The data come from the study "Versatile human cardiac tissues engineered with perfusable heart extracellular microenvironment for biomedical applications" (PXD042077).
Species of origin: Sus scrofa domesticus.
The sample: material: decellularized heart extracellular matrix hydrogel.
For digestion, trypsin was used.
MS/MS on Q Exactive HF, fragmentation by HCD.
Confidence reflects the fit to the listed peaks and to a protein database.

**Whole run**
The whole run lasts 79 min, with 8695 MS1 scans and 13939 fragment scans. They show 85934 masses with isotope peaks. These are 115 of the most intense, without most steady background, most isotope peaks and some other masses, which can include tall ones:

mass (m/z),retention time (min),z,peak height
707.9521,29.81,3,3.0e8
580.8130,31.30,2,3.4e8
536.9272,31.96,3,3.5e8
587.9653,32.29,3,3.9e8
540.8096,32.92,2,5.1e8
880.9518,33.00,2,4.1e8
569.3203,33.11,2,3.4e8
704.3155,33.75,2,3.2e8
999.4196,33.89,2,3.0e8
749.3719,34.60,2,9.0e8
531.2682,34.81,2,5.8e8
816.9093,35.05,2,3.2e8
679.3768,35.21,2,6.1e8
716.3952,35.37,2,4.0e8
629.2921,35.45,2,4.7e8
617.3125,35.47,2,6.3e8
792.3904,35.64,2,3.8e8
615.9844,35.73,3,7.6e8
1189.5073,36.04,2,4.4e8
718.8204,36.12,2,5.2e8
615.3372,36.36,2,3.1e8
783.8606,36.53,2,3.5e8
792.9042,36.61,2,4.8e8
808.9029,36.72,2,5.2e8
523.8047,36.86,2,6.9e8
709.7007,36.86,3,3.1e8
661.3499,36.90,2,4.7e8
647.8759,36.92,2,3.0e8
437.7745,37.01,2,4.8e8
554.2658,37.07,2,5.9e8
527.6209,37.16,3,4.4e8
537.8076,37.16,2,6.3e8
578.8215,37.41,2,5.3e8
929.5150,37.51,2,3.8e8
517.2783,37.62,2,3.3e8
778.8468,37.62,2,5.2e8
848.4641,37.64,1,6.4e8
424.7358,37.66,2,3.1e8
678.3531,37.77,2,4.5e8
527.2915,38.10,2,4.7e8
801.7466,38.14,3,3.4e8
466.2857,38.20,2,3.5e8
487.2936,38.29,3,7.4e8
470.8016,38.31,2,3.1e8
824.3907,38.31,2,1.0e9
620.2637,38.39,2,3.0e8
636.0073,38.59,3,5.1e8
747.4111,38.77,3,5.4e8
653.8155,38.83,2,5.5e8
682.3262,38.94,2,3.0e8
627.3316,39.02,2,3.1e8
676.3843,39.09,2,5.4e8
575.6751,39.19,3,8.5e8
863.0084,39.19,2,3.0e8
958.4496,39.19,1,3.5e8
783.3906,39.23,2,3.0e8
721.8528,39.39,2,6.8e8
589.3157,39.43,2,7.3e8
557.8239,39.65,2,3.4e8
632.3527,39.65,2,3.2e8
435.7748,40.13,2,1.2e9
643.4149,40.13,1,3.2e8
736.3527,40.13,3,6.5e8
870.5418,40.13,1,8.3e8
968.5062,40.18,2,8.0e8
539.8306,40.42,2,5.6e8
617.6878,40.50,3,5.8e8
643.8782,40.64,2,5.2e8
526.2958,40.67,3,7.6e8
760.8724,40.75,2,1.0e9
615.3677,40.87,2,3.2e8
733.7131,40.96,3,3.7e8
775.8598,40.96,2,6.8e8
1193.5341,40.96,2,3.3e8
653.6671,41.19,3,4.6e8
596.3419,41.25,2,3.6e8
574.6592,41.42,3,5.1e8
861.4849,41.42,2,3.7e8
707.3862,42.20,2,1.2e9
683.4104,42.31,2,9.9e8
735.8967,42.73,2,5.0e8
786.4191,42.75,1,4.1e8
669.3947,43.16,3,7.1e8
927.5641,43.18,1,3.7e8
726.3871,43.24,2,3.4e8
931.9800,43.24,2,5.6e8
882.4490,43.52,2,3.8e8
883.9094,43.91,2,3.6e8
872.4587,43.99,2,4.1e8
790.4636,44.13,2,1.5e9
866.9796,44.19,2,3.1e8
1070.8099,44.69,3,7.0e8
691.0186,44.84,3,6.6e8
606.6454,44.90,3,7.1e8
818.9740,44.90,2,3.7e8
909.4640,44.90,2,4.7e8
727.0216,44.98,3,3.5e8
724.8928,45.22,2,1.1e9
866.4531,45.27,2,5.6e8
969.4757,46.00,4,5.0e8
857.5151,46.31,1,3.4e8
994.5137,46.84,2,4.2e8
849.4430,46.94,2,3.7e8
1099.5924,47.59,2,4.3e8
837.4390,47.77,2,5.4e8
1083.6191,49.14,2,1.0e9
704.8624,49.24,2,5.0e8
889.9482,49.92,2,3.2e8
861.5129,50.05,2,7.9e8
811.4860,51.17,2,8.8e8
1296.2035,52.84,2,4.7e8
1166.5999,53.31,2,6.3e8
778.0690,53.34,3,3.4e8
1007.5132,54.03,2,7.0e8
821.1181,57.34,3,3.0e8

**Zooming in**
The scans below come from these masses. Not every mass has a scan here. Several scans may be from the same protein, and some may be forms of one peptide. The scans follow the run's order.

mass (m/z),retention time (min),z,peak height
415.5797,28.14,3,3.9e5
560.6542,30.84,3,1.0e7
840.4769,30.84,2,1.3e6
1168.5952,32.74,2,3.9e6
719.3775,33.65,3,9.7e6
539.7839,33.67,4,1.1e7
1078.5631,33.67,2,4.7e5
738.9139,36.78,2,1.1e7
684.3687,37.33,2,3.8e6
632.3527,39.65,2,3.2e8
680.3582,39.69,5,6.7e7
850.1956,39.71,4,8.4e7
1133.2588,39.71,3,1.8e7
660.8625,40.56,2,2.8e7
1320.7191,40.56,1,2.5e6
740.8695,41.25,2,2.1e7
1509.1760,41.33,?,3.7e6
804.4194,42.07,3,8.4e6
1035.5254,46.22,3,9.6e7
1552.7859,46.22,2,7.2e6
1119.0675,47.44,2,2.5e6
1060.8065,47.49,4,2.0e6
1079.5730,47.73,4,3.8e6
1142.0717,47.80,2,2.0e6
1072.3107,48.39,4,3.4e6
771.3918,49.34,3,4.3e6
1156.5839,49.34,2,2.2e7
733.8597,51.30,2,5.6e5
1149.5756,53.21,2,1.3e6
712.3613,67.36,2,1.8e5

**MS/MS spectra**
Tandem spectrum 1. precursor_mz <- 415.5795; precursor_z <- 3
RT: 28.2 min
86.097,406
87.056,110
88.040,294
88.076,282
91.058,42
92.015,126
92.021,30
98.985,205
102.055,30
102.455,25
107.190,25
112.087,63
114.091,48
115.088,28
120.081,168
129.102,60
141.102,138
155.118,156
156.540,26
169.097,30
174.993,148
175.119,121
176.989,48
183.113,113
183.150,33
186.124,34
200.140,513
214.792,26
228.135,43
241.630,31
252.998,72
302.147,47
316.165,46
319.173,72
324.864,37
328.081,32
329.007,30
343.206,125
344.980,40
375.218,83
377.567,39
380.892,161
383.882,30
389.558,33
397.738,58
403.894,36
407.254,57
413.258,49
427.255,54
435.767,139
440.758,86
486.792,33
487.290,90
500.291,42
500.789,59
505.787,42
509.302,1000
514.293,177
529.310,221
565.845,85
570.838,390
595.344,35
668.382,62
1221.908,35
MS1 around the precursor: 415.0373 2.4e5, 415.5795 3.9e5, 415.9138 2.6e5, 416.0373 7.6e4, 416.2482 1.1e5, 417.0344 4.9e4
Ion assignments:
m/z 175.119: y1 +R
m/z 319.173: y3 +GS
m/z 529.310: y5 +PL
m/z 343.206: y6^2 +R
m/z 435.767: y7^2 +K[+57.0215]
m/z 509.302: y8^2 +F
m/z 565.845: y9^2 +I
m/z 377.567: y9^3
m/z 228.135: b2 +NI
m/z 302.147: y3-NH3
m/z 668.382: y6-NH3
m/z 427.255: y7-NH3^2
m/z 500.291: y8-H2O^2
m/z 500.789: y8-NH3^2
m/z 87.056: a1
m/z 200.140: a2
m/z 86.097: immonium L/I
m/z 112.087: immonium R-NH3
m/z 120.081: immonium F
Suggested sequence: NIFK[+57.0215]RPLGSR
Match probability: 75%
Source protein: Collagen alpha-3(VI) chain (COL6A3, A0A8D0XST9), if the peptide is right

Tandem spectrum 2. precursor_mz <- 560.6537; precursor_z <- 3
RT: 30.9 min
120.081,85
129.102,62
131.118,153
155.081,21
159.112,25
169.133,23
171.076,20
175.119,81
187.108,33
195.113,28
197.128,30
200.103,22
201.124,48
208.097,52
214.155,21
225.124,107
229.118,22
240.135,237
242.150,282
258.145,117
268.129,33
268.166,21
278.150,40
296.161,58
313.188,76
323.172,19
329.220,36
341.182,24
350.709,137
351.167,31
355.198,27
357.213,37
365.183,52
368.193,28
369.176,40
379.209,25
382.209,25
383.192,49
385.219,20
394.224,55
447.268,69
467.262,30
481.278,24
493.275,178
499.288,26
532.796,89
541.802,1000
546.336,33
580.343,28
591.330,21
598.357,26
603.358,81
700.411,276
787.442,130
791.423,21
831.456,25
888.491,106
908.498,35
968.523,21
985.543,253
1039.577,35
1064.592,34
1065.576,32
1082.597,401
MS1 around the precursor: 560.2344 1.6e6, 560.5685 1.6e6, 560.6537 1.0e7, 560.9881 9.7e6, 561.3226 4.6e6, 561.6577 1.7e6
Ion assignments:
m/z 175.119: y1 +R
m/z 447.268: y4 +SGK
m/z 546.336: y5 +V
m/z 603.358: y6 +G
m/z 700.411: y7 +P
m/z 350.709: y7^2
m/z 787.442: y8 +S
m/z 394.224: y8^2
m/z 888.491: y9 +T
m/z 985.543: y10 +P
m/z 493.275: y10^2
m/z 1082.597: y11 +P
m/z 541.802: y11^2
m/z 242.150: b2 +LQ
m/z 313.188: b3 +A
m/z 499.288: b5 +SV
m/z 598.357: b6 +V
m/z 385.219: y8-H2O^2
m/z 968.523: y10-NH3
m/z 1064.592: y11-H2O
m/z 1065.576: y11-NH3
m/z 532.796: y11-H2O^2
m/z 225.124: b2-NH3
m/z 296.161: b3-NH3
m/z 382.209: b4-H2O
m/z 383.192: b4-NH3
m/z 481.278: b5-H2O
m/z 580.343: b6-H2O
m/z 214.155: a2
m/z 155.081: int. PG
m/z 159.112: int. SV-CO
m/z 169.133: int. VP-CO
m/z 187.108: int. SV
m/z 195.113: int. PP
m/z 197.128: int. VP
m/z 200.103: int. QA
m/z 240.135: int. ASV-H2O
m/z 258.145: int. ASV
m/z 341.182: int. SPGV
m/z 357.213: int. ASVV
Suggested sequence: LQASVVPPTSPGVSGKR
Match probability: 99%
Source protein: Collagen alpha-3(VI) chain (COL6A3, A0A8D0XST9)

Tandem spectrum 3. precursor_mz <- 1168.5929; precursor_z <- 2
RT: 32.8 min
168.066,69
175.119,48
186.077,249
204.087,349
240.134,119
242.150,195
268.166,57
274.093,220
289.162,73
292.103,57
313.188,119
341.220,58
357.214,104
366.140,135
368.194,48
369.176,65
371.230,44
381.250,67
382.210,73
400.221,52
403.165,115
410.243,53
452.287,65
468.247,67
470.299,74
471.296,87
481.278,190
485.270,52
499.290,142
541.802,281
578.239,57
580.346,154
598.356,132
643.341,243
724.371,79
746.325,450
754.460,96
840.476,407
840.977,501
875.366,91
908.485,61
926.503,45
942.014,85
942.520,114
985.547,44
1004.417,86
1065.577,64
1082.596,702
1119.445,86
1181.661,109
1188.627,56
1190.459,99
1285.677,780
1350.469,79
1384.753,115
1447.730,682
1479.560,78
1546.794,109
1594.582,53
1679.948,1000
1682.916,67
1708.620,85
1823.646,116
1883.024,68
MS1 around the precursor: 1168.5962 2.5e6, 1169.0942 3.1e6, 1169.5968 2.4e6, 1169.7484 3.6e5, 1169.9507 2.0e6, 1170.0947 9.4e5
Ion assignments:
m/z 175.119: y1 +R
m/z 985.547: y10
m/z 1082.596: y11 +P
m/z 541.802: y11^2
m/z 1181.661: y12 +V
m/z 242.150: b2 +LQ
m/z 313.188: b3 +A
m/z 400.221: b4 +S
m/z 499.290: b5 +V
m/z 598.356: b6 +V
m/z 1065.577: y11-NH3
m/z 382.210: b4-H2O
m/z 481.278: b5-H2O
m/z 580.346: b6-H2O
m/z 471.296: a5
m/z 168.066: HexNAc-2H2O
m/z 186.077: HexNAc-H2O
m/z 204.087: HexNAc
m/z 274.093: NeuAc-H2O
m/z 292.103: NeuAc
m/z 366.140: HexHexNAc
m/z 840.476: Y0^2
m/z 942.014: Y1^2
m/z 1679.948: Y0
m/z 1883.024: Y1
m/z 357.214: int. ASVV
m/z 840.977: Y0^2 13C
m/z 942.520: Y1^2 13C
Suggested sequence: LQASVVPPTSPGVSGKR with O-linked sugar of composition HexNAc1Hex1NeuAc1 (+656.228 Da); the site is not settled
Match probability: 90%
Source protein: Collagen alpha-3(VI) chain (COL6A3, A0A8D0XST9)

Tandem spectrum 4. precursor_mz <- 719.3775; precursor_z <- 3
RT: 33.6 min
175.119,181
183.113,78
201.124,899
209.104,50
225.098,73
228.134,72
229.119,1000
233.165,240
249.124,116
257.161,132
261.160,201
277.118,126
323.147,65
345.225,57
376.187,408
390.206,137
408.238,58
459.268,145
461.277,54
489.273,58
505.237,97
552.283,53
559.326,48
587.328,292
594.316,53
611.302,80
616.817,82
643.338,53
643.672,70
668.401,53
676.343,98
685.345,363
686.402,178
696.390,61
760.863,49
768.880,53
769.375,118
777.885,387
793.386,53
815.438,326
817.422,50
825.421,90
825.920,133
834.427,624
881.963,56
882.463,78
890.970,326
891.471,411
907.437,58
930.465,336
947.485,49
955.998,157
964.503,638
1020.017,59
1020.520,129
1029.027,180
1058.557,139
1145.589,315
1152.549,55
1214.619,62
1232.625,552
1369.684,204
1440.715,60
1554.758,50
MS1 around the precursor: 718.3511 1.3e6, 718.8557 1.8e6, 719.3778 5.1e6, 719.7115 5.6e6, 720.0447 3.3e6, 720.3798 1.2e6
Ion assignments:
m/z 175.119: y1 +R
m/z 345.225: y3 +AV
m/z 459.268: y4 +N
m/z 587.328: y5 +Q
m/z 686.402: y6 +V
m/z 815.438: y7 +E
m/z 930.465: y8 +D
m/z 1058.557: y9 +K
m/z 1145.589: y10 +S
m/z 1232.625: y11 +S
m/z 616.817: y11^2
m/z 1369.684: y12 +H
m/z 685.345: y12^2
m/z 1440.715: y13 +A
m/z 1554.758: y14 +N
m/z 777.885: y14^2
m/z 834.427: y15^2 +L
m/z 890.970: y16^2 +L
m/z 594.316: y16^3
m/z 964.503: y17^2 +F
m/z 643.338: y17^3
m/z 1029.027: y18^2 +E
m/z 229.119: b2 +VE
m/z 376.187: b3 +F
m/z 489.273: b4 +L
m/z 257.161: y2-NH3
m/z 1214.619: y11-H2O
m/z 676.343: y12-H2O^2
m/z 768.880: y14-H2O^2
m/z 769.375: y14-NH3^2
m/z 825.421: y15-H2O^2
m/z 825.920: y15-NH3^2
m/z 881.963: y16-H2O^2
m/z 882.463: y16-NH3^2
m/z 955.998: y17-NH3^2
m/z 1020.017: y18-H2O^2
m/z 1020.520: y18-NH3^2
m/z 201.124: a2
m/z 461.277: a4
m/z 209.104: int. AH
m/z 225.098: int. HS
m/z 228.134: int. LN
m/z 233.165: int. FL-CO
m/z 249.124: int. EF-CO
m/z 261.160: int. FL
m/z 277.118: int. EF
m/z 323.147: int. NAH
m/z 390.206: int. EFL
m/z 643.672: y17^3 13C
m/z 891.471: y16^2 13C
Suggested sequence: VEFLLNAHSSKDEVQNAVR
Match probability: 99%
Source protein: Collagen alpha-3(VI) chain (COL6A3, A0A8D0XST9)

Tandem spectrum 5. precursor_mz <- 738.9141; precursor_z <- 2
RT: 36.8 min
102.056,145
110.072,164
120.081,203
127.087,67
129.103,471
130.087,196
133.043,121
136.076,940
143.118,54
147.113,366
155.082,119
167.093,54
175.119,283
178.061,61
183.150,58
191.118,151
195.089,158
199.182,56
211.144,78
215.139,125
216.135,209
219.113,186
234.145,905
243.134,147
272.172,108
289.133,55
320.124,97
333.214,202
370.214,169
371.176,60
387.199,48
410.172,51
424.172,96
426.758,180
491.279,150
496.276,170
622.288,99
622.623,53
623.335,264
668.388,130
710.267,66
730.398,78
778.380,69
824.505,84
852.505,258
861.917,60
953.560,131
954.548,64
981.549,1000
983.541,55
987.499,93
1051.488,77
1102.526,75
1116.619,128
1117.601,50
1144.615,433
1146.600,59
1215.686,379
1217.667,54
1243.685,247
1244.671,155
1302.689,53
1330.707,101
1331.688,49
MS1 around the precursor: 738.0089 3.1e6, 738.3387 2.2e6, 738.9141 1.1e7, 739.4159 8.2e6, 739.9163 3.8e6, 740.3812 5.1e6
Ion assignments:
m/z 147.113: y1 +K
m/z 234.145: y2 +S
m/z 333.214: y3 +V
m/z 496.276: y4 +Y
m/z 668.388: b6
m/z 370.214: b7^2 +A
m/z 852.505: b8 +L
m/z 426.758: b8^2
m/z 981.549: b9 +E
m/z 491.279: b9^2
m/z 1144.615: b10 +Y
m/z 1243.685: b11 +V
m/z 1330.707: b12 +S
m/z 129.103: y1-H2O
m/z 130.087: y1-NH3
m/z 216.135: y2-H2O
m/z 824.505: a8
m/z 953.560: a9
m/z 1116.619: a10
m/z 1215.686: a11
m/z 730.398: precursor-NH3^2
m/z 215.139: int. LE-CO
m/z 243.134: int. LE
m/z 102.056: immonium E
m/z 136.076: immonium Y
Suggested sequence: [+57.0215]-RINIGGALEYVSK
Match probability: 40%
Source protein: Collagen alpha-3(VI) chain (COL6A3, A0A8D0XST9), if the peptide is right

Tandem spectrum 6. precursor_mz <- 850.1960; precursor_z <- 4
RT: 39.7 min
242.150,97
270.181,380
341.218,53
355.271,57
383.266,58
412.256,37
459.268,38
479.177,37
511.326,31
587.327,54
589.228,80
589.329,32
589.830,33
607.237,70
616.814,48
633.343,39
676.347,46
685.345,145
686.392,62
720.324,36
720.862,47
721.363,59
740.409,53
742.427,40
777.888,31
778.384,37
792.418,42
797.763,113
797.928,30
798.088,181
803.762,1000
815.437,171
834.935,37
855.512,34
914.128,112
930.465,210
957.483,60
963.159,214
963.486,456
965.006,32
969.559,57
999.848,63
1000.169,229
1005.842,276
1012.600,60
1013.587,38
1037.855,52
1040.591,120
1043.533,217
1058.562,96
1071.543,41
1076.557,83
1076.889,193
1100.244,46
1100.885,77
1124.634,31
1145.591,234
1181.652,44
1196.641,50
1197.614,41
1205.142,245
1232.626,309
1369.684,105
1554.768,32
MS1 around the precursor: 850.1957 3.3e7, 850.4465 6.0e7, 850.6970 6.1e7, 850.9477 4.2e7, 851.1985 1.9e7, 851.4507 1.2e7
Compared with scan 4, the neutral mass is about 1241.64 Da heavier. Recurring here: that scan's y9, y10, y11, y11^2, y12, y12^2, y14 and y14^2.
Ion assignments:
m/z 459.268: y4
m/z 587.327: y5 +Q
m/z 686.392: y6 +V
m/z 815.437: y7 +E
m/z 930.465: y8 +D
m/z 1058.562: y9 +K
m/z 1145.591: y10 +S
m/z 1232.626: y11 +S
m/z 616.814: y11^2
m/z 1369.684: y12 +H
m/z 685.345: y12^2
m/z 720.862: y13^2 +A
m/z 1554.768: y14 +N
m/z 777.888: y14^2
m/z 1205.142: y21^2
m/z 803.762: y21^3
m/z 914.128: y24^3 +SED
m/z 963.159: y25^3 +F
m/z 1005.842: y26^3 +Q
m/z 1043.533: y27^3 +I
m/z 1076.557: y28^3 +V
m/z 1100.244: y29^3 +A
m/z 270.181: b3 +VAV
m/z 383.266: b4 +I
m/z 511.326: b5 +Q
m/z 676.347: y12-H2O^2
m/z 355.271: a4
m/z 242.150: int. IQ
m/z 341.218: int. VIQ
m/z 412.256: int. AVIQ
m/z 479.177: int. FSED
m/z 742.427: int. PRVEFL
m/z 721.363: y13^2 13C
m/z 778.384: y14^2 13C
m/z 963.486: y25^3 13C
m/z 1076.889: y28^3 13C
Suggested sequence: VAVIQFSEDPRVEFLLNAHSSKDEVQNAVR
Match probability: 99%
Source protein: Collagen alpha-3(VI) chain (COL6A3, A0A8D0XST9)

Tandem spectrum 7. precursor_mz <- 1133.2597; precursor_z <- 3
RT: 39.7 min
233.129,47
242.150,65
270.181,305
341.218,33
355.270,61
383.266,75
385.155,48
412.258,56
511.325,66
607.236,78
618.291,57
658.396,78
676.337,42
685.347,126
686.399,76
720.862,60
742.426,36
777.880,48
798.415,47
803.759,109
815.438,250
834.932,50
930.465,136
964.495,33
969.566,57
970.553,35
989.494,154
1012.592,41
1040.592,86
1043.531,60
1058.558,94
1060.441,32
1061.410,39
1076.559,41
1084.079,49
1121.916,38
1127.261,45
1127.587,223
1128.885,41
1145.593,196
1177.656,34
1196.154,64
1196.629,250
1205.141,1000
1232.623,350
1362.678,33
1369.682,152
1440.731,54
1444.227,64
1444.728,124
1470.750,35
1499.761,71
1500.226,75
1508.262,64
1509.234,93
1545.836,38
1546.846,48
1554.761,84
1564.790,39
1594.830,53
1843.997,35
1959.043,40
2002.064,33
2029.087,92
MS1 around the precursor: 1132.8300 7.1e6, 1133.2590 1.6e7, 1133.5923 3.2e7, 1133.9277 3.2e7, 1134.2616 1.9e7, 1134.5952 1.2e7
Same neutral mass as scan 6, at another charge and at about the same time. Recurring here: that scan's y12, y12^2, y13^2, y14, y14^2, y21^2, y27^3 and y28^3.
Ion assignments:
m/z 686.399: y6
m/z 815.438: y7 +E
m/z 930.465: y8 +D
m/z 1058.558: y9 +K
m/z 1145.593: y10 +S
m/z 1232.623: y11 +S
m/z 1369.682: y12 +H
m/z 685.347: y12^2
m/z 1440.731: y13 +A
m/z 720.862: y13^2
m/z 1554.761: y14 +N
m/z 777.880: y14^2
m/z 964.495: y17^2 +FLL
m/z 1205.141: y21^2
m/z 1444.227: y25^2
m/z 1508.262: y26^2 +Q
m/z 1564.790: y27^2 +I
m/z 1043.531: y27^3
m/z 1076.559: y28^3 +V
m/z 270.181: b3 +VAV
m/z 383.266: b4 +I
m/z 511.325: b5 +Q
m/z 658.396: b6 +F
m/z 989.494: b9 +SED
m/z 1470.750: b13
m/z 1843.997: b16 +FLL
m/z 2029.087: b18 +NA
m/z 798.415: y7-NH3
m/z 676.337: y12-H2O^2
m/z 1196.629: y21-NH3^2
m/z 355.270: a4
m/z 1127.261: precursor-H2O^3
m/z 1127.587: precursor-NH3^3
m/z 242.150: int. IQ
m/z 341.218: int. VIQ
m/z 412.258: int. AVIQ
m/z 742.426: int. PRVEFL
m/z 1444.728: y25^2 13C
Suggested sequence: VAVIQFSEDPRVEFLLNAHSSKDEVQNAVR
Match probability: 99%
Source protein: Collagen alpha-3(VI) chain (COL6A3, A0A8D0XST9)

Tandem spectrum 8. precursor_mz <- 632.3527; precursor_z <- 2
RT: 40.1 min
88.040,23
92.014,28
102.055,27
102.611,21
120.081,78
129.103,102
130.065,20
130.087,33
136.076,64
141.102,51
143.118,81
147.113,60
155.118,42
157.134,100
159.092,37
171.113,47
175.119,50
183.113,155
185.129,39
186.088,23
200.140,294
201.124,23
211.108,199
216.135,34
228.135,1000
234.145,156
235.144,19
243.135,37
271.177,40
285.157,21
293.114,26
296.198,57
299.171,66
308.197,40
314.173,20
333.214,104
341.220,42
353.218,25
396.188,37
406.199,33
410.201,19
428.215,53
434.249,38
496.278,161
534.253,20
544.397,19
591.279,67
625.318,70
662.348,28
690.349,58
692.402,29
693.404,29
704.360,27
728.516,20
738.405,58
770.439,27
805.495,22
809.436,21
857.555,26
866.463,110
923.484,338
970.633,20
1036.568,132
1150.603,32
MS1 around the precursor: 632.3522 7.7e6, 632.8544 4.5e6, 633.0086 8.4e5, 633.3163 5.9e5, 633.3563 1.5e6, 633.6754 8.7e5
Ion assignments:
m/z 147.113: y1 +K
m/z 234.145: y2 +S
m/z 333.214: y3 +V
m/z 496.278: y4 +Y
m/z 625.318: y5 +E
m/z 738.405: y6 +L
m/z 809.436: y7 +A
m/z 866.463: y8 +G
m/z 923.484: y9 +G
m/z 1036.568: y10 +I
m/z 1150.603: y11 +N
m/z 228.135: b2 +IN
m/z 341.220: b3 +I
m/z 129.103: y1-H2O
m/z 130.087: y1-NH3
m/z 216.135: y2-H2O
m/z 211.108: b2-NH3
m/z 200.140: a2
m/z 143.118: int. IG-CO
m/z 157.134: int. AL-CO
m/z 171.113: int. IG
m/z 185.129: int. AL
m/z 186.088: int. GGA
m/z 243.135: int. LE
m/z 285.157: int. NIG
m/z 293.114: int. EY
m/z 299.171: int. IGGA
m/z 314.173: int. ALE
m/z 406.199: int. LEY
m/z 102.055: immonium E
m/z 136.076: immonium Y
Suggested sequence: INIGGALEYVSK
Match probability: 99%
Source protein: Collagen alpha-3(VI) chain (COL6A3, A0A8D0XST9)

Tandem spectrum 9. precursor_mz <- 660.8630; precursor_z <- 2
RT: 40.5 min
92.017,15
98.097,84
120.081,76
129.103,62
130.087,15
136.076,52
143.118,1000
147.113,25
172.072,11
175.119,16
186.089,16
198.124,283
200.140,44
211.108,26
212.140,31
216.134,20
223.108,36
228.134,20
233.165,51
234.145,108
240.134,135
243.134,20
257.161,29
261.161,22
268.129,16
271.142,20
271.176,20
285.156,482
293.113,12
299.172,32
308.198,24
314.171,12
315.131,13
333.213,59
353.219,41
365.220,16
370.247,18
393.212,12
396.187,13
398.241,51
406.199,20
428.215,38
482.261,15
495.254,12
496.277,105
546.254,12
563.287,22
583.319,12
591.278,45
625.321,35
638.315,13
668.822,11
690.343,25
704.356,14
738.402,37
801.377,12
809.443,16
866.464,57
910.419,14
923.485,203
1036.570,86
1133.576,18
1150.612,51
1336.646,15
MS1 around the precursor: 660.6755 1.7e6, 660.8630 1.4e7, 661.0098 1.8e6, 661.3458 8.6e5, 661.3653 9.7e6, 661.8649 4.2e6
Compared with scan 8, the neutral mass is about 57.02 Da heavier. Recurring here: scan 8's y4, y5, y6, y7, y8, y9, y10 and y11. Shifted by that mass: that scan's b2 to 285.156, b3 to 398.241.
Ion assignments:
m/z 147.113: y1 +K
m/z 234.145: y2 +S
m/z 333.213: y3 +V
m/z 496.277: y4 +Y
m/z 625.321: y5 +E
m/z 738.402: y6 +L
m/z 809.443: y7 +A
m/z 866.464: y8 +G
m/z 923.485: y9 +G
m/z 1036.570: y10 +I
m/z 1150.612: y11 +N
m/z 285.156: b2 +[+57.0215]-IN
m/z 398.241: b3 +I
m/z 583.319: b6 +GGA
m/z 129.103: y1-H2O
m/z 130.087: y1-NH3
m/z 216.134: y2-H2O
m/z 1133.576: y11-NH3
m/z 268.129: b2-NH3
m/z 495.254: b5-NH3
m/z 143.118: a1
m/z 257.161: a2
m/z 370.247: a3
m/z 186.089: int. GGA
m/z 200.140: int. NI-CO
m/z 228.134: int. NI
m/z 243.134: int. LE
m/z 293.113: int. EY
m/z 299.172: int. IGGA
m/z 314.171: int. ALE
m/z 406.199: int. LEY
m/z 136.076: immonium Y
Suggested sequence: [+57.0215]-INIGGALEYVSK
Match probability: 85%
Source protein: Collagen alpha-3(VI) chain (COL6A3, A0A8D0XST9)

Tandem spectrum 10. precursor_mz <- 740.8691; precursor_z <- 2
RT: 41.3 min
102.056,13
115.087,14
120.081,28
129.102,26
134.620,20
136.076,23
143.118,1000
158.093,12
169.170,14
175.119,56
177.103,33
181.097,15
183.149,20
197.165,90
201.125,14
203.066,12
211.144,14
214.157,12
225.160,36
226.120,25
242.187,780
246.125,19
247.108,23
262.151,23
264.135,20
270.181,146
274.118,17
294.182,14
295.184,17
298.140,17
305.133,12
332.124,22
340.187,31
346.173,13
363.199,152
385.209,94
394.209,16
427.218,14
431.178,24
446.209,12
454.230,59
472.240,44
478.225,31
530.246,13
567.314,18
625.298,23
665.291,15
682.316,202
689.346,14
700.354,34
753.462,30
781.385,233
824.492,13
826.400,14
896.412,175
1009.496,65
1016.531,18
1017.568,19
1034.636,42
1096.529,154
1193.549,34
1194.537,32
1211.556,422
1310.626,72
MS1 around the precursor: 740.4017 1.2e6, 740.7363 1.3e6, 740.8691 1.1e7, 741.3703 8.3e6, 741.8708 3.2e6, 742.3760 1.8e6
Ion assignments:
m/z 175.119: y1 +R
m/z 262.151: y2 +S
m/z 363.199: y3 +T
m/z 478.225: y4 +D
m/z 625.298: y5 +F
m/z 682.316: y6 +G
m/z 781.385: y7 +V
m/z 896.412: y8 +D
m/z 1009.496: y9 +L
m/z 1096.529: y10 +S
m/z 1211.556: y11 +D
m/z 1310.626: y12 +V
m/z 270.181: b2 +[+57.0215]-LV
m/z 385.209: b3 +D
m/z 472.240: b4 +S
m/z 700.354: b6 +LD
m/z 158.093: y1-NH3
m/z 346.173: y3-NH3
m/z 665.291: y6-NH3
m/z 1193.549: y11-H2O
m/z 1194.537: y11-NH3
m/z 454.230: b4-H2O
m/z 567.314: b5-H2O
m/z 143.118: a1
m/z 242.187: a2
m/z 201.125: int. SL
m/z 203.066: int. DS
m/z 431.178: int. DSLD
m/z 120.081: immonium F
Suggested sequence: [+57.0215]-LVDSLDVGFDTSR
Match probability: 80%
Source protein: Collagen alpha-3(VI) chain (COL6A3, A0A8D0XST9), if the peptide is right

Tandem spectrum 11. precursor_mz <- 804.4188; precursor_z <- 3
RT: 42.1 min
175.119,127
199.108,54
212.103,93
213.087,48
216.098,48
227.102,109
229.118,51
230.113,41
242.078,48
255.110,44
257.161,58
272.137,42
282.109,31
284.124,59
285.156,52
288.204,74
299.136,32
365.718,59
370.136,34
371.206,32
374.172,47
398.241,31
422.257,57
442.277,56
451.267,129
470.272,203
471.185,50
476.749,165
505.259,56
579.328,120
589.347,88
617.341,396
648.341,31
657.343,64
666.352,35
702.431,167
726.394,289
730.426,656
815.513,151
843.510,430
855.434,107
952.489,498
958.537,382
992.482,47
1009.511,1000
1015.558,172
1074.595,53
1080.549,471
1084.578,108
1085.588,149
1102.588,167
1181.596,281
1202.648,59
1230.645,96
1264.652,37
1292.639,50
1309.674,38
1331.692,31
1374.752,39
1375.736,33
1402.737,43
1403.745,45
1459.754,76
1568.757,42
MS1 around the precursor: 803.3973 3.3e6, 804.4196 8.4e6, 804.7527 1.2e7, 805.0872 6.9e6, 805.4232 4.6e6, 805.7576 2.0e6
Ion assignments:
m/z 175.119: y1 +R
m/z 288.204: y2 +I
m/z 451.267: y3 +Y
m/z 579.328: y4 +Q
m/z 726.394: y5 +F
m/z 855.434: y6 +E
m/z 952.489: y7 +P
m/z 476.749: y7^2
m/z 1009.511: y8 +G
m/z 505.259: y8^2
m/z 1080.549: y9 +A
m/z 1181.596: y10 +T
m/z 272.137: b2 +RD
m/z 371.206: b3 +V
m/z 470.272: b4 +V
m/z 617.341: b5 +F
m/z 730.426: b6 +L
m/z 365.718: b6^2
m/z 843.510: b7 +I
m/z 422.257: b7^2
m/z 958.537: b8 +D
m/z 1015.558: b9 +G
m/z 1102.588: b10 +S
m/z 1230.645: b11 +Q
m/z 1331.692: b12 +T
m/z 666.352: b12^2
m/z 1402.737: b13 +A
m/z 1459.754: b14 +G
m/z 992.482: y8-NH3
m/z 1292.639: y11-NH3
m/z 255.110: b2-NH3
m/z 1084.578: b10-H2O
m/z 657.343: b12-H2O^2
m/z 442.277: a4
m/z 589.347: a5
m/z 702.431: a6
m/z 815.513: a7
m/z 1074.595: a10
m/z 1202.648: a11
m/z 199.108: int. PE-CO
m/z 212.103: int. QT-H2O
m/z 216.098: int. SQ
m/z 227.102: int. PE
m/z 229.118: int. ID
m/z 230.113: int. QT
m/z 284.124: int. GPE
m/z 374.172: int. PEF
m/z 1403.745: b13 13C
Suggested sequence: RDVVFLIDGSQTAGPEFQYIR
Match probability: 99%
Source protein: Collagen alpha-3(VI) chain (COL6A3, A0A8D0XST9)

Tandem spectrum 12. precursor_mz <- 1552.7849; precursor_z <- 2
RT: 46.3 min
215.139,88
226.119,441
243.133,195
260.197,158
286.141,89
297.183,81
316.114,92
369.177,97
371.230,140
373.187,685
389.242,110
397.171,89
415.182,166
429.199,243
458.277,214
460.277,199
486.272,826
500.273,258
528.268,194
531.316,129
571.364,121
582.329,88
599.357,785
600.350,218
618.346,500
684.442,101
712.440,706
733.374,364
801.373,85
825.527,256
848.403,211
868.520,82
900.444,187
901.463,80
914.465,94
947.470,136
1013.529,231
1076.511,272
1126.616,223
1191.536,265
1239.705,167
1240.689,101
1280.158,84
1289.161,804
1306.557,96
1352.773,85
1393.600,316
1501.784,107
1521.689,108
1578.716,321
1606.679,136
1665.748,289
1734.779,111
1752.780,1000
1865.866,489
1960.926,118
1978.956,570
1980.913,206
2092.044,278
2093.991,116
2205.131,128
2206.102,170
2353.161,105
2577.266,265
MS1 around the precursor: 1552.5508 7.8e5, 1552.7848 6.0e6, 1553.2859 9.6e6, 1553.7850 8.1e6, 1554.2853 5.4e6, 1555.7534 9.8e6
Ion assignments:
m/z 260.197: y2 +LK
m/z 389.242: y3 +E
m/z 460.277: y4 +A
m/z 531.316: y5 +A
m/z 618.346: y6 +S
m/z 733.374: y7 +D
m/z 848.403: y8 +D
m/z 947.470: y9 +V
m/z 1076.511: y10 +E
m/z 1191.536: y11 +D
m/z 1306.557: y12 +D
m/z 1393.600: y13 +S
m/z 1521.689: y14 +K
m/z 1578.716: y15 +G
m/z 1665.748: y16 +S
m/z 1752.780: y17 +S
m/z 1865.866: y18 +I
m/z 1978.956: y19 +L
m/z 2092.044: y20 +I
m/z 2205.131: y21 +L
m/z 2577.266: y24 +PQF
m/z 1289.161: y24^2
m/z 243.133: b2 +IE
m/z 429.199: b4 +EG
m/z 528.268: b5 +V
m/z 900.444: b8 +PQF
m/z 1013.529: b9 +L
m/z 1126.616: b10 +I
m/z 1239.705: b11 +L
m/z 1352.773: b12 +I
m/z 371.230: y3-H2O
m/z 1734.779: y17-H2O
m/z 1960.926: y19-H2O
m/z 1280.158: y24-H2O^2
m/z 215.139: a2
m/z 500.273: a5
m/z 226.119: int. PQ
m/z 286.141: int. EGV
m/z 316.114: int. EEG
m/z 373.187: int. PQF
m/z 415.182: int. EEGV
m/z 486.272: int. PQFL
m/z 599.357: int. PQFLI
m/z 712.440: int. PQFLIL
Suggested sequence: IEEGVPQFLILISSGKSDDEVDDSAAELK
Match probability: 99%
Source protein: Collagen alpha-3(VI) chain (COL6A3, A0A8D0XST9)

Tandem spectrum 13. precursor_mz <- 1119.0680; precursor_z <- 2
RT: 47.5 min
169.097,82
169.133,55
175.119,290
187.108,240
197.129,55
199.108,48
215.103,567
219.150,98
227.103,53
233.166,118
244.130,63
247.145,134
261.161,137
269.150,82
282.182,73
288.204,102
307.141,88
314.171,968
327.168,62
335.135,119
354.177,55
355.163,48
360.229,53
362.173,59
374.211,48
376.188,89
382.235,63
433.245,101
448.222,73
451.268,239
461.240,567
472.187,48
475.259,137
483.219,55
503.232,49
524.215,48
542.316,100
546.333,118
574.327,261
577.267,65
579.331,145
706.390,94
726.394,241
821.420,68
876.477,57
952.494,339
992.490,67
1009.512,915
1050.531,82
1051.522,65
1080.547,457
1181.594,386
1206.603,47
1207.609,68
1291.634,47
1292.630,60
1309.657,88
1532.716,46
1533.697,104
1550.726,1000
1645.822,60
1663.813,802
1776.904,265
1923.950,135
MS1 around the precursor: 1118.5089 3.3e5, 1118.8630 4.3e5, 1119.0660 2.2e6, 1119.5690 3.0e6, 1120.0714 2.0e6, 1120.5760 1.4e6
Compared with scan 11, this peptide measures about 174.11 Da lighter. Recurring here: scan 11's y2, y3, y4, y5, y7, y8, y9 and y10.
Ion assignments:
m/z 175.119: y1 +R
m/z 288.204: y2 +I
m/z 451.268: y3 +Y
m/z 579.331: y4 +Q
m/z 726.394: y5 +F
m/z 952.494: y7 +PE
m/z 1009.512: y8 +G
m/z 1080.547: y9 +A
m/z 1181.594: y10 +T
m/z 1309.657: y11 +Q
m/z 1550.726: y14 +D[-18.0106]GS
m/z 1663.813: y15 +I
m/z 1776.904: y16 +L
m/z 1923.950: y17 +F
m/z 215.103: b2 +DV
m/z 314.171: b3 +V
m/z 461.240: b4 +F
m/z 574.327: b5 +L
m/z 992.490: y8-NH3
m/z 1291.634: y11-H2O
m/z 1292.630: y11-NH3
m/z 1532.716: y14-H2O
m/z 1533.697: y14-NH3
m/z 187.108: a2
m/z 433.245: a4
m/z 546.333: a5
m/z 199.108: int. PE-CO
m/z 219.150: int. VF-CO
m/z 227.103: int. PE
m/z 233.166: int. FL-CO
m/z 247.145: int. VF
m/z 261.161: int. FL
m/z 327.168: int. TAGP
m/z 355.163: int. ID[-18.0106]GS
m/z 360.229: int. VFL
Suggested sequence: DVVFLID[-18.0106]GSQTAGPEFQYIR
Match probability: 80%
Close rivals: DVVFLIDGS[-18.0106]QTAGPEFQYIR - 10%
Source protein: Collagen alpha-3(VI) chain (COL6A3, A0A8D0XST9)

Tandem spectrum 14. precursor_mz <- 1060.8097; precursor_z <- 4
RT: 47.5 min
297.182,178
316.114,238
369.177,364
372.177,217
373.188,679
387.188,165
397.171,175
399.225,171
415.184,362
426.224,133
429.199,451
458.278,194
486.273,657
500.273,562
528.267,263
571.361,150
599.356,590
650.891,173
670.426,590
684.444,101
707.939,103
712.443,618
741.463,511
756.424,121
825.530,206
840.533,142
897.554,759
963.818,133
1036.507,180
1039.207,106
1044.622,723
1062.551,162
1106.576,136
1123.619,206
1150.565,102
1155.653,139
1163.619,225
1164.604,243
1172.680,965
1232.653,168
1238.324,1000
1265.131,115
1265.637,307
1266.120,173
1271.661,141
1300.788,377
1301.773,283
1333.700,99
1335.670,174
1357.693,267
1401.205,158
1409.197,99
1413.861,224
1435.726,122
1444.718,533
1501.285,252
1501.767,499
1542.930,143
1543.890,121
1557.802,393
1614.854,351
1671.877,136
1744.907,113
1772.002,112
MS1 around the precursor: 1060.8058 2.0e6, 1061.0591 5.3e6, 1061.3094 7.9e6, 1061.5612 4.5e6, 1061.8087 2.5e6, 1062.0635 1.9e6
Ion assignments:
m/z 670.426: y6
m/z 741.463: y7 +A
m/z 840.533: y8 +V
m/z 897.554: y9 +G
m/z 1044.622: y10 +F
m/z 1172.680: y11 +Q
m/z 1300.788: y12 +K
m/z 650.891: y12^2
m/z 1413.861: y13 +L
m/z 1772.002: y17
m/z 1106.576: y21^2
m/z 1265.131: y24^2 +SDD
m/z 1357.693: y26^2 +GK
m/z 1401.205: y27^2 +S
m/z 1444.718: y28^2 +S
m/z 1557.802: y30^2 +LI
m/z 1238.324: y35^3
m/z 372.177: b3 +IEE
m/z 429.199: b4 +G
m/z 528.267: b5 +V
m/z 1155.653: y11-NH3
m/z 1435.726: y28-H2O^2
m/z 500.273: a5
m/z 316.114: int. EEG
m/z 373.188: int. PQF
m/z 415.184: int. EEGV
m/z 486.273: int. PQFL
m/z 599.356: int. PQFLI
m/z 712.443: int. PQFLIL
m/z 1265.637: y24^2 13C
Suggested sequence: IEEGVPQFLILISSGKSDDEVD[-18.0106]DSAAELKQFGVAPLTIAR
Match probability: 30%
Close rivals: IEEGVPQFLILISSGKSDDEVDD[-18.0106]SAAELKQFGVAPLTIAR - 30%; IEEGVPQFLILISSGKSD[-18.0106]DEVDDSAAELKQFGVAPLTIAR - 10%; IEEGVPQFLILISSGKSDD[-18.0106]EVDDSAAELKQFGVAPLTIAR - 10%
Source protein: Collagen alpha-3(VI) chain (COL6A3, A0A8D0XST9), if the peptide is right

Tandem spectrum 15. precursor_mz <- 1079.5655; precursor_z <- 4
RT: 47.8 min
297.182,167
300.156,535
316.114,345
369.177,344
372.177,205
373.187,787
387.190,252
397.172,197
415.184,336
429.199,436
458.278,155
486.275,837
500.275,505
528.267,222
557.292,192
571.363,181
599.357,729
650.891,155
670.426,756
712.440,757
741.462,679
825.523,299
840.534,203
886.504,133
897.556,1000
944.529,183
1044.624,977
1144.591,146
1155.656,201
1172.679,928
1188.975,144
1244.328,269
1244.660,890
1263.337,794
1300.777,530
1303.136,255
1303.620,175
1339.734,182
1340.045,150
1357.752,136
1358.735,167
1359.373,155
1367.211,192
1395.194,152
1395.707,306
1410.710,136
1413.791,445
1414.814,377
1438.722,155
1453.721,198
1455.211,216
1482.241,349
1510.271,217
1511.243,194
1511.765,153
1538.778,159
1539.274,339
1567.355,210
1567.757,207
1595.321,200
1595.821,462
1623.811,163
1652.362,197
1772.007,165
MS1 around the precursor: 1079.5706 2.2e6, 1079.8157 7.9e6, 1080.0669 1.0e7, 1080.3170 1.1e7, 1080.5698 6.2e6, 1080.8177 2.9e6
Ion assignments: no assignments
Suggested sequence: unknown

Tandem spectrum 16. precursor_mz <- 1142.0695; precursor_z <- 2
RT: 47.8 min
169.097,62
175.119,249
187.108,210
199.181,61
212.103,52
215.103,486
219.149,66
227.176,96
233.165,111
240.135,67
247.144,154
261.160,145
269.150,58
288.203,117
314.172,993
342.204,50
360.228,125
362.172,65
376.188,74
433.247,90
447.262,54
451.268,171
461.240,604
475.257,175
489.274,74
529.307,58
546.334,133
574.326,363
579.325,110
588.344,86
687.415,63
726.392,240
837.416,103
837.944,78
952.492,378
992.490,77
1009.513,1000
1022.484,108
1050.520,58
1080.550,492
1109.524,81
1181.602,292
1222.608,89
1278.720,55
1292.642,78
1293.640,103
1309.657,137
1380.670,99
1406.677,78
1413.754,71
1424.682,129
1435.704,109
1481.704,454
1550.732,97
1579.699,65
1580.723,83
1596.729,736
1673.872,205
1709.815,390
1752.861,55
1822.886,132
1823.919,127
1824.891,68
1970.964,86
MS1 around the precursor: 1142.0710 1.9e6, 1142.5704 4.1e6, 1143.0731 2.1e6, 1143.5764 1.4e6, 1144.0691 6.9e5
Against scan 11, the neutral mass is about 128.11 Da lighter. Recurring here: that scan's y2, y3, y4, y5, y7, y8, y9 and y10.
Ion assignments:
m/z 175.119: y1 +R
m/z 288.203: y2 +I
m/z 451.268: y3 +Y
m/z 579.325: y4 +Q
m/z 726.392: y5 +F
m/z 952.492: y7 +PE
m/z 1009.513: y8 +G
m/z 1080.550: y9 +A
m/z 1181.602: y10 +T
m/z 1309.657: y11 +Q
m/z 1424.682: y12 +S[+27.9949]
m/z 1481.704: y13 +G
m/z 1596.729: y14 +D
m/z 1709.815: y15 +I
m/z 1822.886: y16 +L
m/z 215.103: b2 +DV
m/z 314.172: b3 +V
m/z 461.240: b4 +F
m/z 574.326: b5 +L
m/z 687.415: b6 +I
m/z 992.490: y8-NH3
m/z 1292.642: y11-NH3
m/z 1406.677: y12-H2O
m/z 1579.699: y14-NH3
m/z 187.108: a2
m/z 433.247: a4
m/z 199.181: int. LI-CO
m/z 219.149: int. VF-CO
m/z 227.176: int. LI
m/z 233.165: int. FL-CO
m/z 247.144: int. VF
m/z 261.160: int. FL
m/z 342.204: int. LID
m/z 360.228: int. VFL
m/z 489.274: int. FLID
m/z 1293.640: y11-NH3 13C
Suggested sequence: DVVFLIDGS[+27.9949]QTAGPEFQYIR
Match probability: 90%
Source protein: Collagen alpha-3(VI) chain (COL6A3, A0A8D0XST9)

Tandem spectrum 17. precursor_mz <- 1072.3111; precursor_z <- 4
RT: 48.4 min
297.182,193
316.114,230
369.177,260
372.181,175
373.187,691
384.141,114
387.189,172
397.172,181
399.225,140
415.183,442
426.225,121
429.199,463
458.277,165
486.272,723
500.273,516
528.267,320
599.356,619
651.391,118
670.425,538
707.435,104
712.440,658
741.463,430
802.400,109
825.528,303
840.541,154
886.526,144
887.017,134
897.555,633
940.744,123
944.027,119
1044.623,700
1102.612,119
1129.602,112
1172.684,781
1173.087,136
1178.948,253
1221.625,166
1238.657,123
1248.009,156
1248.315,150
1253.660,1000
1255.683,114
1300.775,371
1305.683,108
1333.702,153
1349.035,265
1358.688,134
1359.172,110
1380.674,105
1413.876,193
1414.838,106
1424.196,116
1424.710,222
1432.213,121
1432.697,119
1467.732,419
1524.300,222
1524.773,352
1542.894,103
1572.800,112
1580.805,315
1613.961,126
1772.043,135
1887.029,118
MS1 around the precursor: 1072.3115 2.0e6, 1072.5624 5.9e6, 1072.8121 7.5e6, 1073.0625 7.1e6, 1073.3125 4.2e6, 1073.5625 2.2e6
Ion assignments:
m/z 670.425: y6
m/z 741.463: y7 +A
m/z 840.541: y8 +V
m/z 897.555: y9 +G
m/z 1044.623: y10 +F
m/z 1172.684: y11 +Q
m/z 1300.775: y12 +K
m/z 1413.876: y13 +L
m/z 707.435: y13^2
m/z 1542.894: y14 +E
m/z 1613.961: y15 +A
m/z 1887.029: y18 +DSA
m/z 944.027: y18^2
m/z 1173.087: y22^2
m/z 1380.674: y26^2
m/z 1424.196: y27^2 +S
m/z 1467.732: y28^2 +S
m/z 1580.805: y30^2 +LI
m/z 1129.602: y32^3 +LI
m/z 1253.660: y35^3 +PQF
m/z 1305.683: y37^3 +GV
m/z 372.181: b3 +IEE
m/z 429.199: b4 +G
m/z 528.267: b5 +V
m/z 1221.625: y23-H2O^2
m/z 500.273: a5
m/z 316.114: int. EEG
m/z 373.187: int. PQF
m/z 415.183: int. EEGV
m/z 486.272: int. PQFL
m/z 599.356: int. PQFLI
m/z 712.440: int. PQFLIL
m/z 1424.710: y27^2 13C
Suggested sequence: IEEGVPQFLILISSGKS[+27.9949]DDEVDDSAAELKQFGVAPLTIAR
Match probability: 30%
Close rivals: IEEGVPQFLILISS[+27.9949]GKSDDEVDDSAAELKQFGVAPLTIAR - 30%; IEEGVPQFLILIS[+27.9949]SGKSDDEVDDSAAELKQFGVAPLTIAR - 20%; IEEGVPQFLILISSGKSDDEVDDS[+27.9949]AAELKQFGVAPLTIAR - 5%
Source protein: Collagen alpha-3(VI) chain (COL6A3, A0A8D0XST9)

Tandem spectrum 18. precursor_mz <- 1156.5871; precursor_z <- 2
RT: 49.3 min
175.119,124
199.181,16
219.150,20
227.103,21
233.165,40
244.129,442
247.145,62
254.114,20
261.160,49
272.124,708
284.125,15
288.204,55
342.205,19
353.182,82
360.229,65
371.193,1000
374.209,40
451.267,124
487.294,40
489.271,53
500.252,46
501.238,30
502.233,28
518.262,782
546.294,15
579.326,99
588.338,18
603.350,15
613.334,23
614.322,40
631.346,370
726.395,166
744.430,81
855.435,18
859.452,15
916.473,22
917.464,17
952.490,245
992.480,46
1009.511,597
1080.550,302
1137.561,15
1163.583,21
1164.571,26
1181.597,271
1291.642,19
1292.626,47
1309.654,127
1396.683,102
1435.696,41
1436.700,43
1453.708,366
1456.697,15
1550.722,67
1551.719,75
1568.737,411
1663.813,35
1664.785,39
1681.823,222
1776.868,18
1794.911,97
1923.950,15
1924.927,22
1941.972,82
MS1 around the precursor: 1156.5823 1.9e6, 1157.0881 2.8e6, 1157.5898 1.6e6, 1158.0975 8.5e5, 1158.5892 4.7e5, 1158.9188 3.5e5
Against scan 16, the neutral mass is about 29.04 Da heavier. Shared peaks include that scan's y3, y4, y5, y7, y8, y9, y10 and y11. Moved by the same mass: scan 16's y12 to 1453.708 (y13 here).
Ion assignments:
m/z 175.119: y1 +R
m/z 288.204: y2 +I
m/z 451.267: y3 +Y
m/z 579.326: y4 +Q
m/z 726.395: y5 +F
m/z 855.435: y6 +E
m/z 952.490: y7 +P
m/z 1009.511: y8 +G
m/z 1080.550: y9 +A
m/z 1181.597: y10 +T
m/z 1309.654: y11 +Q
m/z 1396.683: y12 +S
m/z 1453.708: y13 +G
m/z 1568.737: y14 +D
m/z 1681.823: y15 +I
m/z 1794.911: y16 +L
m/z 1941.972: y17 +F
m/z 272.124: b2 +[+57.0215]-DV
m/z 371.193: b3 +V
m/z 518.262: b4 +F
m/z 631.346: b5 +L
m/z 744.430: b6 +I
m/z 859.452: b7 +D
m/z 916.473: b8 +G
m/z 992.480: y8-NH3
m/z 1163.583: y10-H2O
m/z 1164.571: y10-NH3
m/z 1291.642: y11-H2O
m/z 1292.626: y11-NH3
m/z 1435.696: y13-H2O
m/z 1550.722: y14-H2O
m/z 1551.719: y14-NH3
m/z 1663.813: y15-H2O
m/z 1664.785: y15-NH3
m/z 1923.950: y17-H2O
m/z 254.114: b2-H2O
m/z 353.182: b3-H2O
m/z 500.252: b4-H2O
m/z 613.334: b5-H2O
m/z 244.129: a2
m/z 603.350: a5
m/z 219.150: int. VF-CO
m/z 227.103: int. PE
m/z 233.165: int. FL-CO
m/z 247.145: int. VF
m/z 261.160: int. FL
m/z 284.125: int. GPE
m/z 342.205: int. LID
m/z 360.229: int. VFL
m/z 489.271: int. FLID
m/z 502.233: int. PEFQ
m/z 1436.700: y13-H2O 13C
Suggested sequence: [+57.0215]-DVVFLIDGSQTAGPEFQYIR
Match probability: 60%
Close rivals: D[+57.0215]VVFLIDGSQTAGPEFQYIR - 5%
Source protein: Collagen alpha-3(VI) chain (COL6A3, A0A8D0XST9), if the peptide is right

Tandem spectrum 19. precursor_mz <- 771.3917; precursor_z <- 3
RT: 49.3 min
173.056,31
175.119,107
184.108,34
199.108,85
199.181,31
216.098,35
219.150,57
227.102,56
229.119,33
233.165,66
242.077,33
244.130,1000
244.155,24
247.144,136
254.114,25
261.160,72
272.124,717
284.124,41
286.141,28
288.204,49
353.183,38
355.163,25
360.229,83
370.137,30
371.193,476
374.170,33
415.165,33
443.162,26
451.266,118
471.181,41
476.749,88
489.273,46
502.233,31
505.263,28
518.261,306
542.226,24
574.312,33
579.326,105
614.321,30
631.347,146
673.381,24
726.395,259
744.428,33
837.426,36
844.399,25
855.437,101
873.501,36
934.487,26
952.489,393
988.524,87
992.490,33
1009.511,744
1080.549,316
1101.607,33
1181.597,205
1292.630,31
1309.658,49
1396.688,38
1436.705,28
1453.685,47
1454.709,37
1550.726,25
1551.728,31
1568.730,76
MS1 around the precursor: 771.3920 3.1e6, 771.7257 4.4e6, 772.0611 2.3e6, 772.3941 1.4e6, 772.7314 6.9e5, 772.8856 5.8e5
Relative to scan 16, the neutral mass is about 29.03 Da heavier. Shared peaks include scan 16's y3, y4, y5, y7, y8, y9, y10 and y11.
Ion assignments:
m/z 175.119: y1 +R
m/z 288.204: y2 +I
m/z 451.266: y3 +Y
m/z 579.326: y4 +Q
m/z 726.395: y5 +F
m/z 855.437: y6 +E
m/z 952.489: y7 +P
m/z 476.749: y7^2
m/z 1009.511: y8 +G
m/z 505.263: y8^2
m/z 1080.549: y9 +A
m/z 1181.597: y10 +T
m/z 1309.658: y11 +Q
m/z 1396.688: y12 +S
m/z 1568.730: y14 +DG
m/z 173.056: b1 +[+57.0215]-D
m/z 272.124: b2 +V
m/z 371.193: b3 +V
m/z 518.261: b4 +F
m/z 631.347: b5 +L
m/z 744.428: b6 +I
m/z 837.426: y6-H2O
m/z 934.487: y7-H2O
m/z 992.490: y8-NH3
m/z 1292.630: y11-NH3
m/z 1550.726: y14-H2O
m/z 254.114: b2-H2O
m/z 353.183: b3-H2O
m/z 244.130: a2
m/z 199.108: int. PE-CO
m/z 216.098: int. SQ
m/z 219.150: int. VF-CO
m/z 227.102: int. PE
m/z 229.119: int. ID
m/z 233.165: int. FL-CO
m/z 247.144: int. VF
m/z 261.160: int. FL
m/z 284.124: int. GPE
m/z 286.141: int. IDG
m/z 355.163: int. AGPE
m/z 360.229: int. VFL
m/z 374.170: int. PEF
m/z 489.273: int. FLID
m/z 502.233: int. PEFQ
m/z 1551.728: y14-H2O 13C
Suggested sequence: [+57.0215]-DVVFLIDGSQTAGPEFQYIR
Match probability: 85%
Source protein: Collagen alpha-3(VI) chain (COL6A3, A0A8D0XST9)

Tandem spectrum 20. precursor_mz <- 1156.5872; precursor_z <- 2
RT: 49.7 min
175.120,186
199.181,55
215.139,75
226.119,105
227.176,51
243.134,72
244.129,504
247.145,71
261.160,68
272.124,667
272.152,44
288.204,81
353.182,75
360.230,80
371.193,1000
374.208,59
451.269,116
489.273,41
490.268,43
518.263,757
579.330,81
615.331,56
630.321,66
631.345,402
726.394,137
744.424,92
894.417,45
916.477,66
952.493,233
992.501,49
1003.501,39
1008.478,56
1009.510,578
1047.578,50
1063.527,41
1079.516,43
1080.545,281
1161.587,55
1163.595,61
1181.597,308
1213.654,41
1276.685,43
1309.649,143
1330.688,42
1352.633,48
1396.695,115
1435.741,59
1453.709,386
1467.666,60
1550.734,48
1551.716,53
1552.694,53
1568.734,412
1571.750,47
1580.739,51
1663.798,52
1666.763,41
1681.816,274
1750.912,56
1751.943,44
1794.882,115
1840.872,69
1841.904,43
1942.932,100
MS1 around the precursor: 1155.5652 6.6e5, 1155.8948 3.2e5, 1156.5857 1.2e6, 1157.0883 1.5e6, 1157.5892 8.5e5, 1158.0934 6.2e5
The same neutral mass as scan 19, in a different charge state and at about the same time. Recurring here: that scan's y5, y7, y8, y9, y10, y11, y12 and y14.
Ion assignments:
m/z 175.120: y1 +R
m/z 288.204: y2 +I
m/z 451.269: y3 +Y
m/z 579.330: y4 +Q
m/z 726.394: y5 +F
m/z 952.493: y7 +PE
m/z 1009.510: y8 +G
m/z 1080.545: y9 +A
m/z 1181.597: y10 +T
m/z 1309.649: y11 +Q
m/z 1396.695: y12 +S
m/z 1453.709: y13 +G
m/z 1568.734: y14 +D
m/z 1681.816: y15 +I
m/z 1794.882: y16 +L
m/z 272.124: b2 +[+57.0215]-DV
m/z 371.193: b3 +V
m/z 518.263: b4 +F
m/z 631.345: b5 +L
m/z 744.424: b6 +I
m/z 916.477: b8 +DG
m/z 1003.501: b9 +S
m/z 992.501: y8-NH3
m/z 1063.527: y9-NH3
m/z 1163.595: y10-H2O
m/z 1550.734: y14-H2O
m/z 1551.716: y14-NH3
m/z 1663.798: y15-H2O
m/z 353.182: b3-H2O
m/z 244.129: a2
m/z 490.268: a4
m/z 199.181: int. LI-CO
m/z 226.119: int. AGP
m/z 227.176: int. LI
m/z 247.145: int. VF
m/z 261.160: int. FL
m/z 360.230: int. VFL
m/z 489.273: int. FLID
Suggested sequence: [+57.0215]-DVVFLIDGSQTAGPEFQYIR
Match probability: 75%
Source protein: Collagen alpha-3(VI) chain (COL6A3, A0A8D0XST9), if the peptide is right

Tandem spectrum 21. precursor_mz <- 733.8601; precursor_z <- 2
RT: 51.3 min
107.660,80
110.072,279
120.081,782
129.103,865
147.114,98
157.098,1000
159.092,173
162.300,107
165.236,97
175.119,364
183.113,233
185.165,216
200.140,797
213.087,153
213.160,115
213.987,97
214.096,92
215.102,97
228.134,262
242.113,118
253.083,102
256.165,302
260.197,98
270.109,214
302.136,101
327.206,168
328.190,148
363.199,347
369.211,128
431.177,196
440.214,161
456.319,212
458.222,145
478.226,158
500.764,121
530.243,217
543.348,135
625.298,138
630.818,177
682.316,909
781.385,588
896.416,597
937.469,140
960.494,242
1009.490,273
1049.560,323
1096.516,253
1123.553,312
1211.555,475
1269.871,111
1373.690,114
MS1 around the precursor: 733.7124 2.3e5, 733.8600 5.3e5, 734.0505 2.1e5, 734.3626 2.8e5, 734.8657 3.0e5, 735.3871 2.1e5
Ion assignments:
m/z 175.119: y1 +R
m/z 363.199: y3 +TS
m/z 478.226: y4 +D
m/z 625.298: y5 +F
m/z 682.316: y6 +G
m/z 781.385: y7 +V
m/z 896.416: y8 +D
m/z 1009.490: y9 +L
m/z 1211.555: y11 +DS
m/z 157.098: b1 +[+43.0058]-L
m/z 256.165: b2 +V
m/z 458.222: b4 +DS
m/z 440.214: b4-H2O
m/z 129.103: a1
m/z 215.102: int. VD
m/z 302.136: int. VDS
m/z 431.177: int. DSLD
m/z 120.081: immonium F
Suggested sequence: [+43.0058]-LVDSLDVGFDTSR
Match probability: 85%
Source protein: Collagen alpha-3(VI) chain (COL6A3, A0A8D0XST9)

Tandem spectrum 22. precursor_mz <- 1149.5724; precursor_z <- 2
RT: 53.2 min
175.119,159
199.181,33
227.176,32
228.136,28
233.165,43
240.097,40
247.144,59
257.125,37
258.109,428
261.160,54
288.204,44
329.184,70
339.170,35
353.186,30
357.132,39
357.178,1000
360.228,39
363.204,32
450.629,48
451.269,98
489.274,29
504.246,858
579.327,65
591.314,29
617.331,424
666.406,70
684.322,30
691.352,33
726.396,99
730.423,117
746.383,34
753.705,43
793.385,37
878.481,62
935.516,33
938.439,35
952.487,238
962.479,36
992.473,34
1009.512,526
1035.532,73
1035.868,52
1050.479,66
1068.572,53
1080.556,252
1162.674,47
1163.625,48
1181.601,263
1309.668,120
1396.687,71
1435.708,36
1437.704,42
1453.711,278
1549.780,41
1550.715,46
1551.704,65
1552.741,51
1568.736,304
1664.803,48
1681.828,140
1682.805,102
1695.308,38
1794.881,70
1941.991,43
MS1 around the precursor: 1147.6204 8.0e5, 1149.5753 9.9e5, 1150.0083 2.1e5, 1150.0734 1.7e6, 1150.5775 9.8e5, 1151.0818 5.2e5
Relative to scan 19, the neutral mass is about 14.02 Da lighter. The peaks in common include that scan's y5, y7, y8, y9, y10, y11, y12 and y14. Shifted by that mass: scan 19's b2 to 258.109, b3 to 357.178, b4 to 504.246, b5 to 617.331.
Ion assignments:
m/z 175.119: y1 +R
m/z 288.204: y2 +I
m/z 451.269: y3 +Y
m/z 579.327: y4 +Q
m/z 726.396: y5 +F
m/z 952.487: y7 +PE
m/z 1009.512: y8 +G
m/z 1080.556: y9 +A
m/z 1181.601: y10 +T
m/z 1309.668: y11 +Q
m/z 1396.687: y12 +S
m/z 1453.711: y13 +G
m/z 1568.736: y14 +D
m/z 1681.828: y15 +I
m/z 1941.991: y17 +FL
m/z 258.109: b2 +[+43.0058]-DV
m/z 357.178: b3 +V
m/z 504.246: b4 +F
m/z 617.331: b5 +L
m/z 730.423: b6 +I
m/z 1435.708: y13-H2O
m/z 1550.715: y14-H2O
m/z 1551.704: y14-NH3
m/z 1664.803: y15-NH3
m/z 962.479: y17-H2O^2
m/z 240.097: b2-H2O
m/z 339.170: b3-H2O
m/z 329.184: a3
m/z 199.181: int. LI-CO
m/z 227.176: int. LI
m/z 233.165: int. FL-CO
m/z 247.144: int. VF
m/z 261.160: int. FL
m/z 360.228: int. VFL
m/z 489.274: int. FLID
Suggested sequence: [+43.0058]-DVVFLIDGSQTAGPEFQYIR
Match probability: 90%
Source protein: Collagen alpha-3(VI) chain (COL6A3, A0A8D0XST9)

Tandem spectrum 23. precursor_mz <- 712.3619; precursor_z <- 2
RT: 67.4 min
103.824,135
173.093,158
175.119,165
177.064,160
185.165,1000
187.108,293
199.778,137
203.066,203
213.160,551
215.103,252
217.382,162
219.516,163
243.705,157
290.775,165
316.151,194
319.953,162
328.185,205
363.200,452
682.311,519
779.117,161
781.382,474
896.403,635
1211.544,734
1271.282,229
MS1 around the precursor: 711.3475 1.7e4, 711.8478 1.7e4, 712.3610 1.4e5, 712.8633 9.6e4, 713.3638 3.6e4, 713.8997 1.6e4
Against scan 21, this peptide measures about 43.00 Da lighter. Recurring here: that scan's y1, y3, y6, y7, y8 and y11.
Ion assignments:
m/z 175.119: y1 +R
m/z 363.200: y3 +TS
m/z 682.311: y6 +GFD
m/z 781.382: y7 +V
m/z 896.403: y8 +D
m/z 1211.544: y11 +DSL
m/z 213.160: b2 +LV
m/z 328.185: b3 +D
m/z 185.165: a2
m/z 187.108: int. VD-CO
m/z 203.066: int. DS
m/z 215.103: int. VD
m/z 316.151: int. DSL
Suggested sequence: LVDSLDVGFDTSR
Match probability: 99%
Source protein: Collagen alpha-3(VI) chain (COL6A3, A0A8D0XST9)

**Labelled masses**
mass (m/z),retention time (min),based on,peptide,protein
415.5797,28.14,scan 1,NIFK[+57.0215]RPLGSR (uncertain),"COL6A3, if the peptide is right"
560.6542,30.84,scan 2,LQASVVPPTSPGVSGKR,COL6A3
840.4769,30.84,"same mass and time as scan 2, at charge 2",LQASVVPPTSPGVSGKR,COL6A3
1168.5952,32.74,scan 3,"LQASVVPPTSPGVSGKR and O-linked sugar of composition HexNAc1Hex1NeuAc1 (+656.228 Da), position not fixed by the fragments",COL6A3
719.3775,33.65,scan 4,VEFLLNAHSSKDEVQNAVR,COL6A3
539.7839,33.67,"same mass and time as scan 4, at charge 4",VEFLLNAHSSKDEVQNAVR,COL6A3
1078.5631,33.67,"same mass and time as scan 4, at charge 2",VEFLLNAHSSKDEVQNAVR,COL6A3
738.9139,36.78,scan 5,[+57.0215]-RINIGGALEYVSK (only a guess),"COL6A3, if the peptide is right"
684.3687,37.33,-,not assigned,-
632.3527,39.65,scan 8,INIGGALEYVSK,COL6A3
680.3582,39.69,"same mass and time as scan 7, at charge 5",VAVIQFSEDPRVEFLLNAHSSKDEVQNAVR,COL6A3
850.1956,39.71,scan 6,VAVIQFSEDPRVEFLLNAHSSKDEVQNAVR,COL6A3
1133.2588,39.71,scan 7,VAVIQFSEDPRVEFLLNAHSSKDEVQNAVR,COL6A3
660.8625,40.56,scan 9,[+57.0215]-INIGGALEYVSK,COL6A3
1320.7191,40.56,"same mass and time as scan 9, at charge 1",[+57.0215]-INIGGALEYVSK,COL6A3
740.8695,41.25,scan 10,[+57.0215]-LVDSLDVGFDTSR (uncertain),"COL6A3, if the peptide is right"
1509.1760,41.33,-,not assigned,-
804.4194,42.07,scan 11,RDVVFLIDGSQTAGPEFQYIR,COL6A3
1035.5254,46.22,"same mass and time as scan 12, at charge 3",IEEGVPQFLILISSGKSDDEVDDSAAELK,COL6A3
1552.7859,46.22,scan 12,IEEGVPQFLILISSGKSDDEVDDSAAELK,COL6A3
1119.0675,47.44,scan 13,DVVFLID[-18.0106]GSQTAGPEFQYIR (site uncertain),COL6A3
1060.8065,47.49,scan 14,IEEGVPQFLILISSGKSDDEVD[-18.0106]DSAAELKQFGVAPLTIAR (only a guess),"COL6A3, if the peptide is right"
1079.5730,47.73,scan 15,not assigned,-
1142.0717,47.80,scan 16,DVVFLIDGS[+27.9949]QTAGPEFQYIR,COL6A3
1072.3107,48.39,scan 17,IEEGVPQFLILISSGKS[+27.9949]DDEVDDSAAELKQFGVAPLTIAR (site uncertain),COL6A3
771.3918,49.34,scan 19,[+57.0215]-DVVFLIDGSQTAGPEFQYIR,COL6A3
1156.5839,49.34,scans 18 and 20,[+57.0215]-DVVFLIDGSQTAGPEFQYIR (uncertain),"COL6A3, if the peptide is right"
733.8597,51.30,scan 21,[+43.0058]-LVDSLDVGFDTSR,COL6A3
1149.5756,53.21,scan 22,[+43.0058]-DVVFLIDGSQTAGPEFQYIR,COL6A3
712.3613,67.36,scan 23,LVDSLDVGFDTSR,COL6A3

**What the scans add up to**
- Scans 2, 3, 4, 6, 7, 8, 9, 11, 12, 13, 16, 17, 19, 21, 22 and 23: 9 peptides of Collagen alpha-3(VI) chain (COL6A3, A0A8D0XST9). These scans cover residues 1215-1251, 1257-1299, 1309-1320 and 1331-1370 of its 3191 residues. Scans 1, 5, 10, 14, 18 and 20 may belong here too.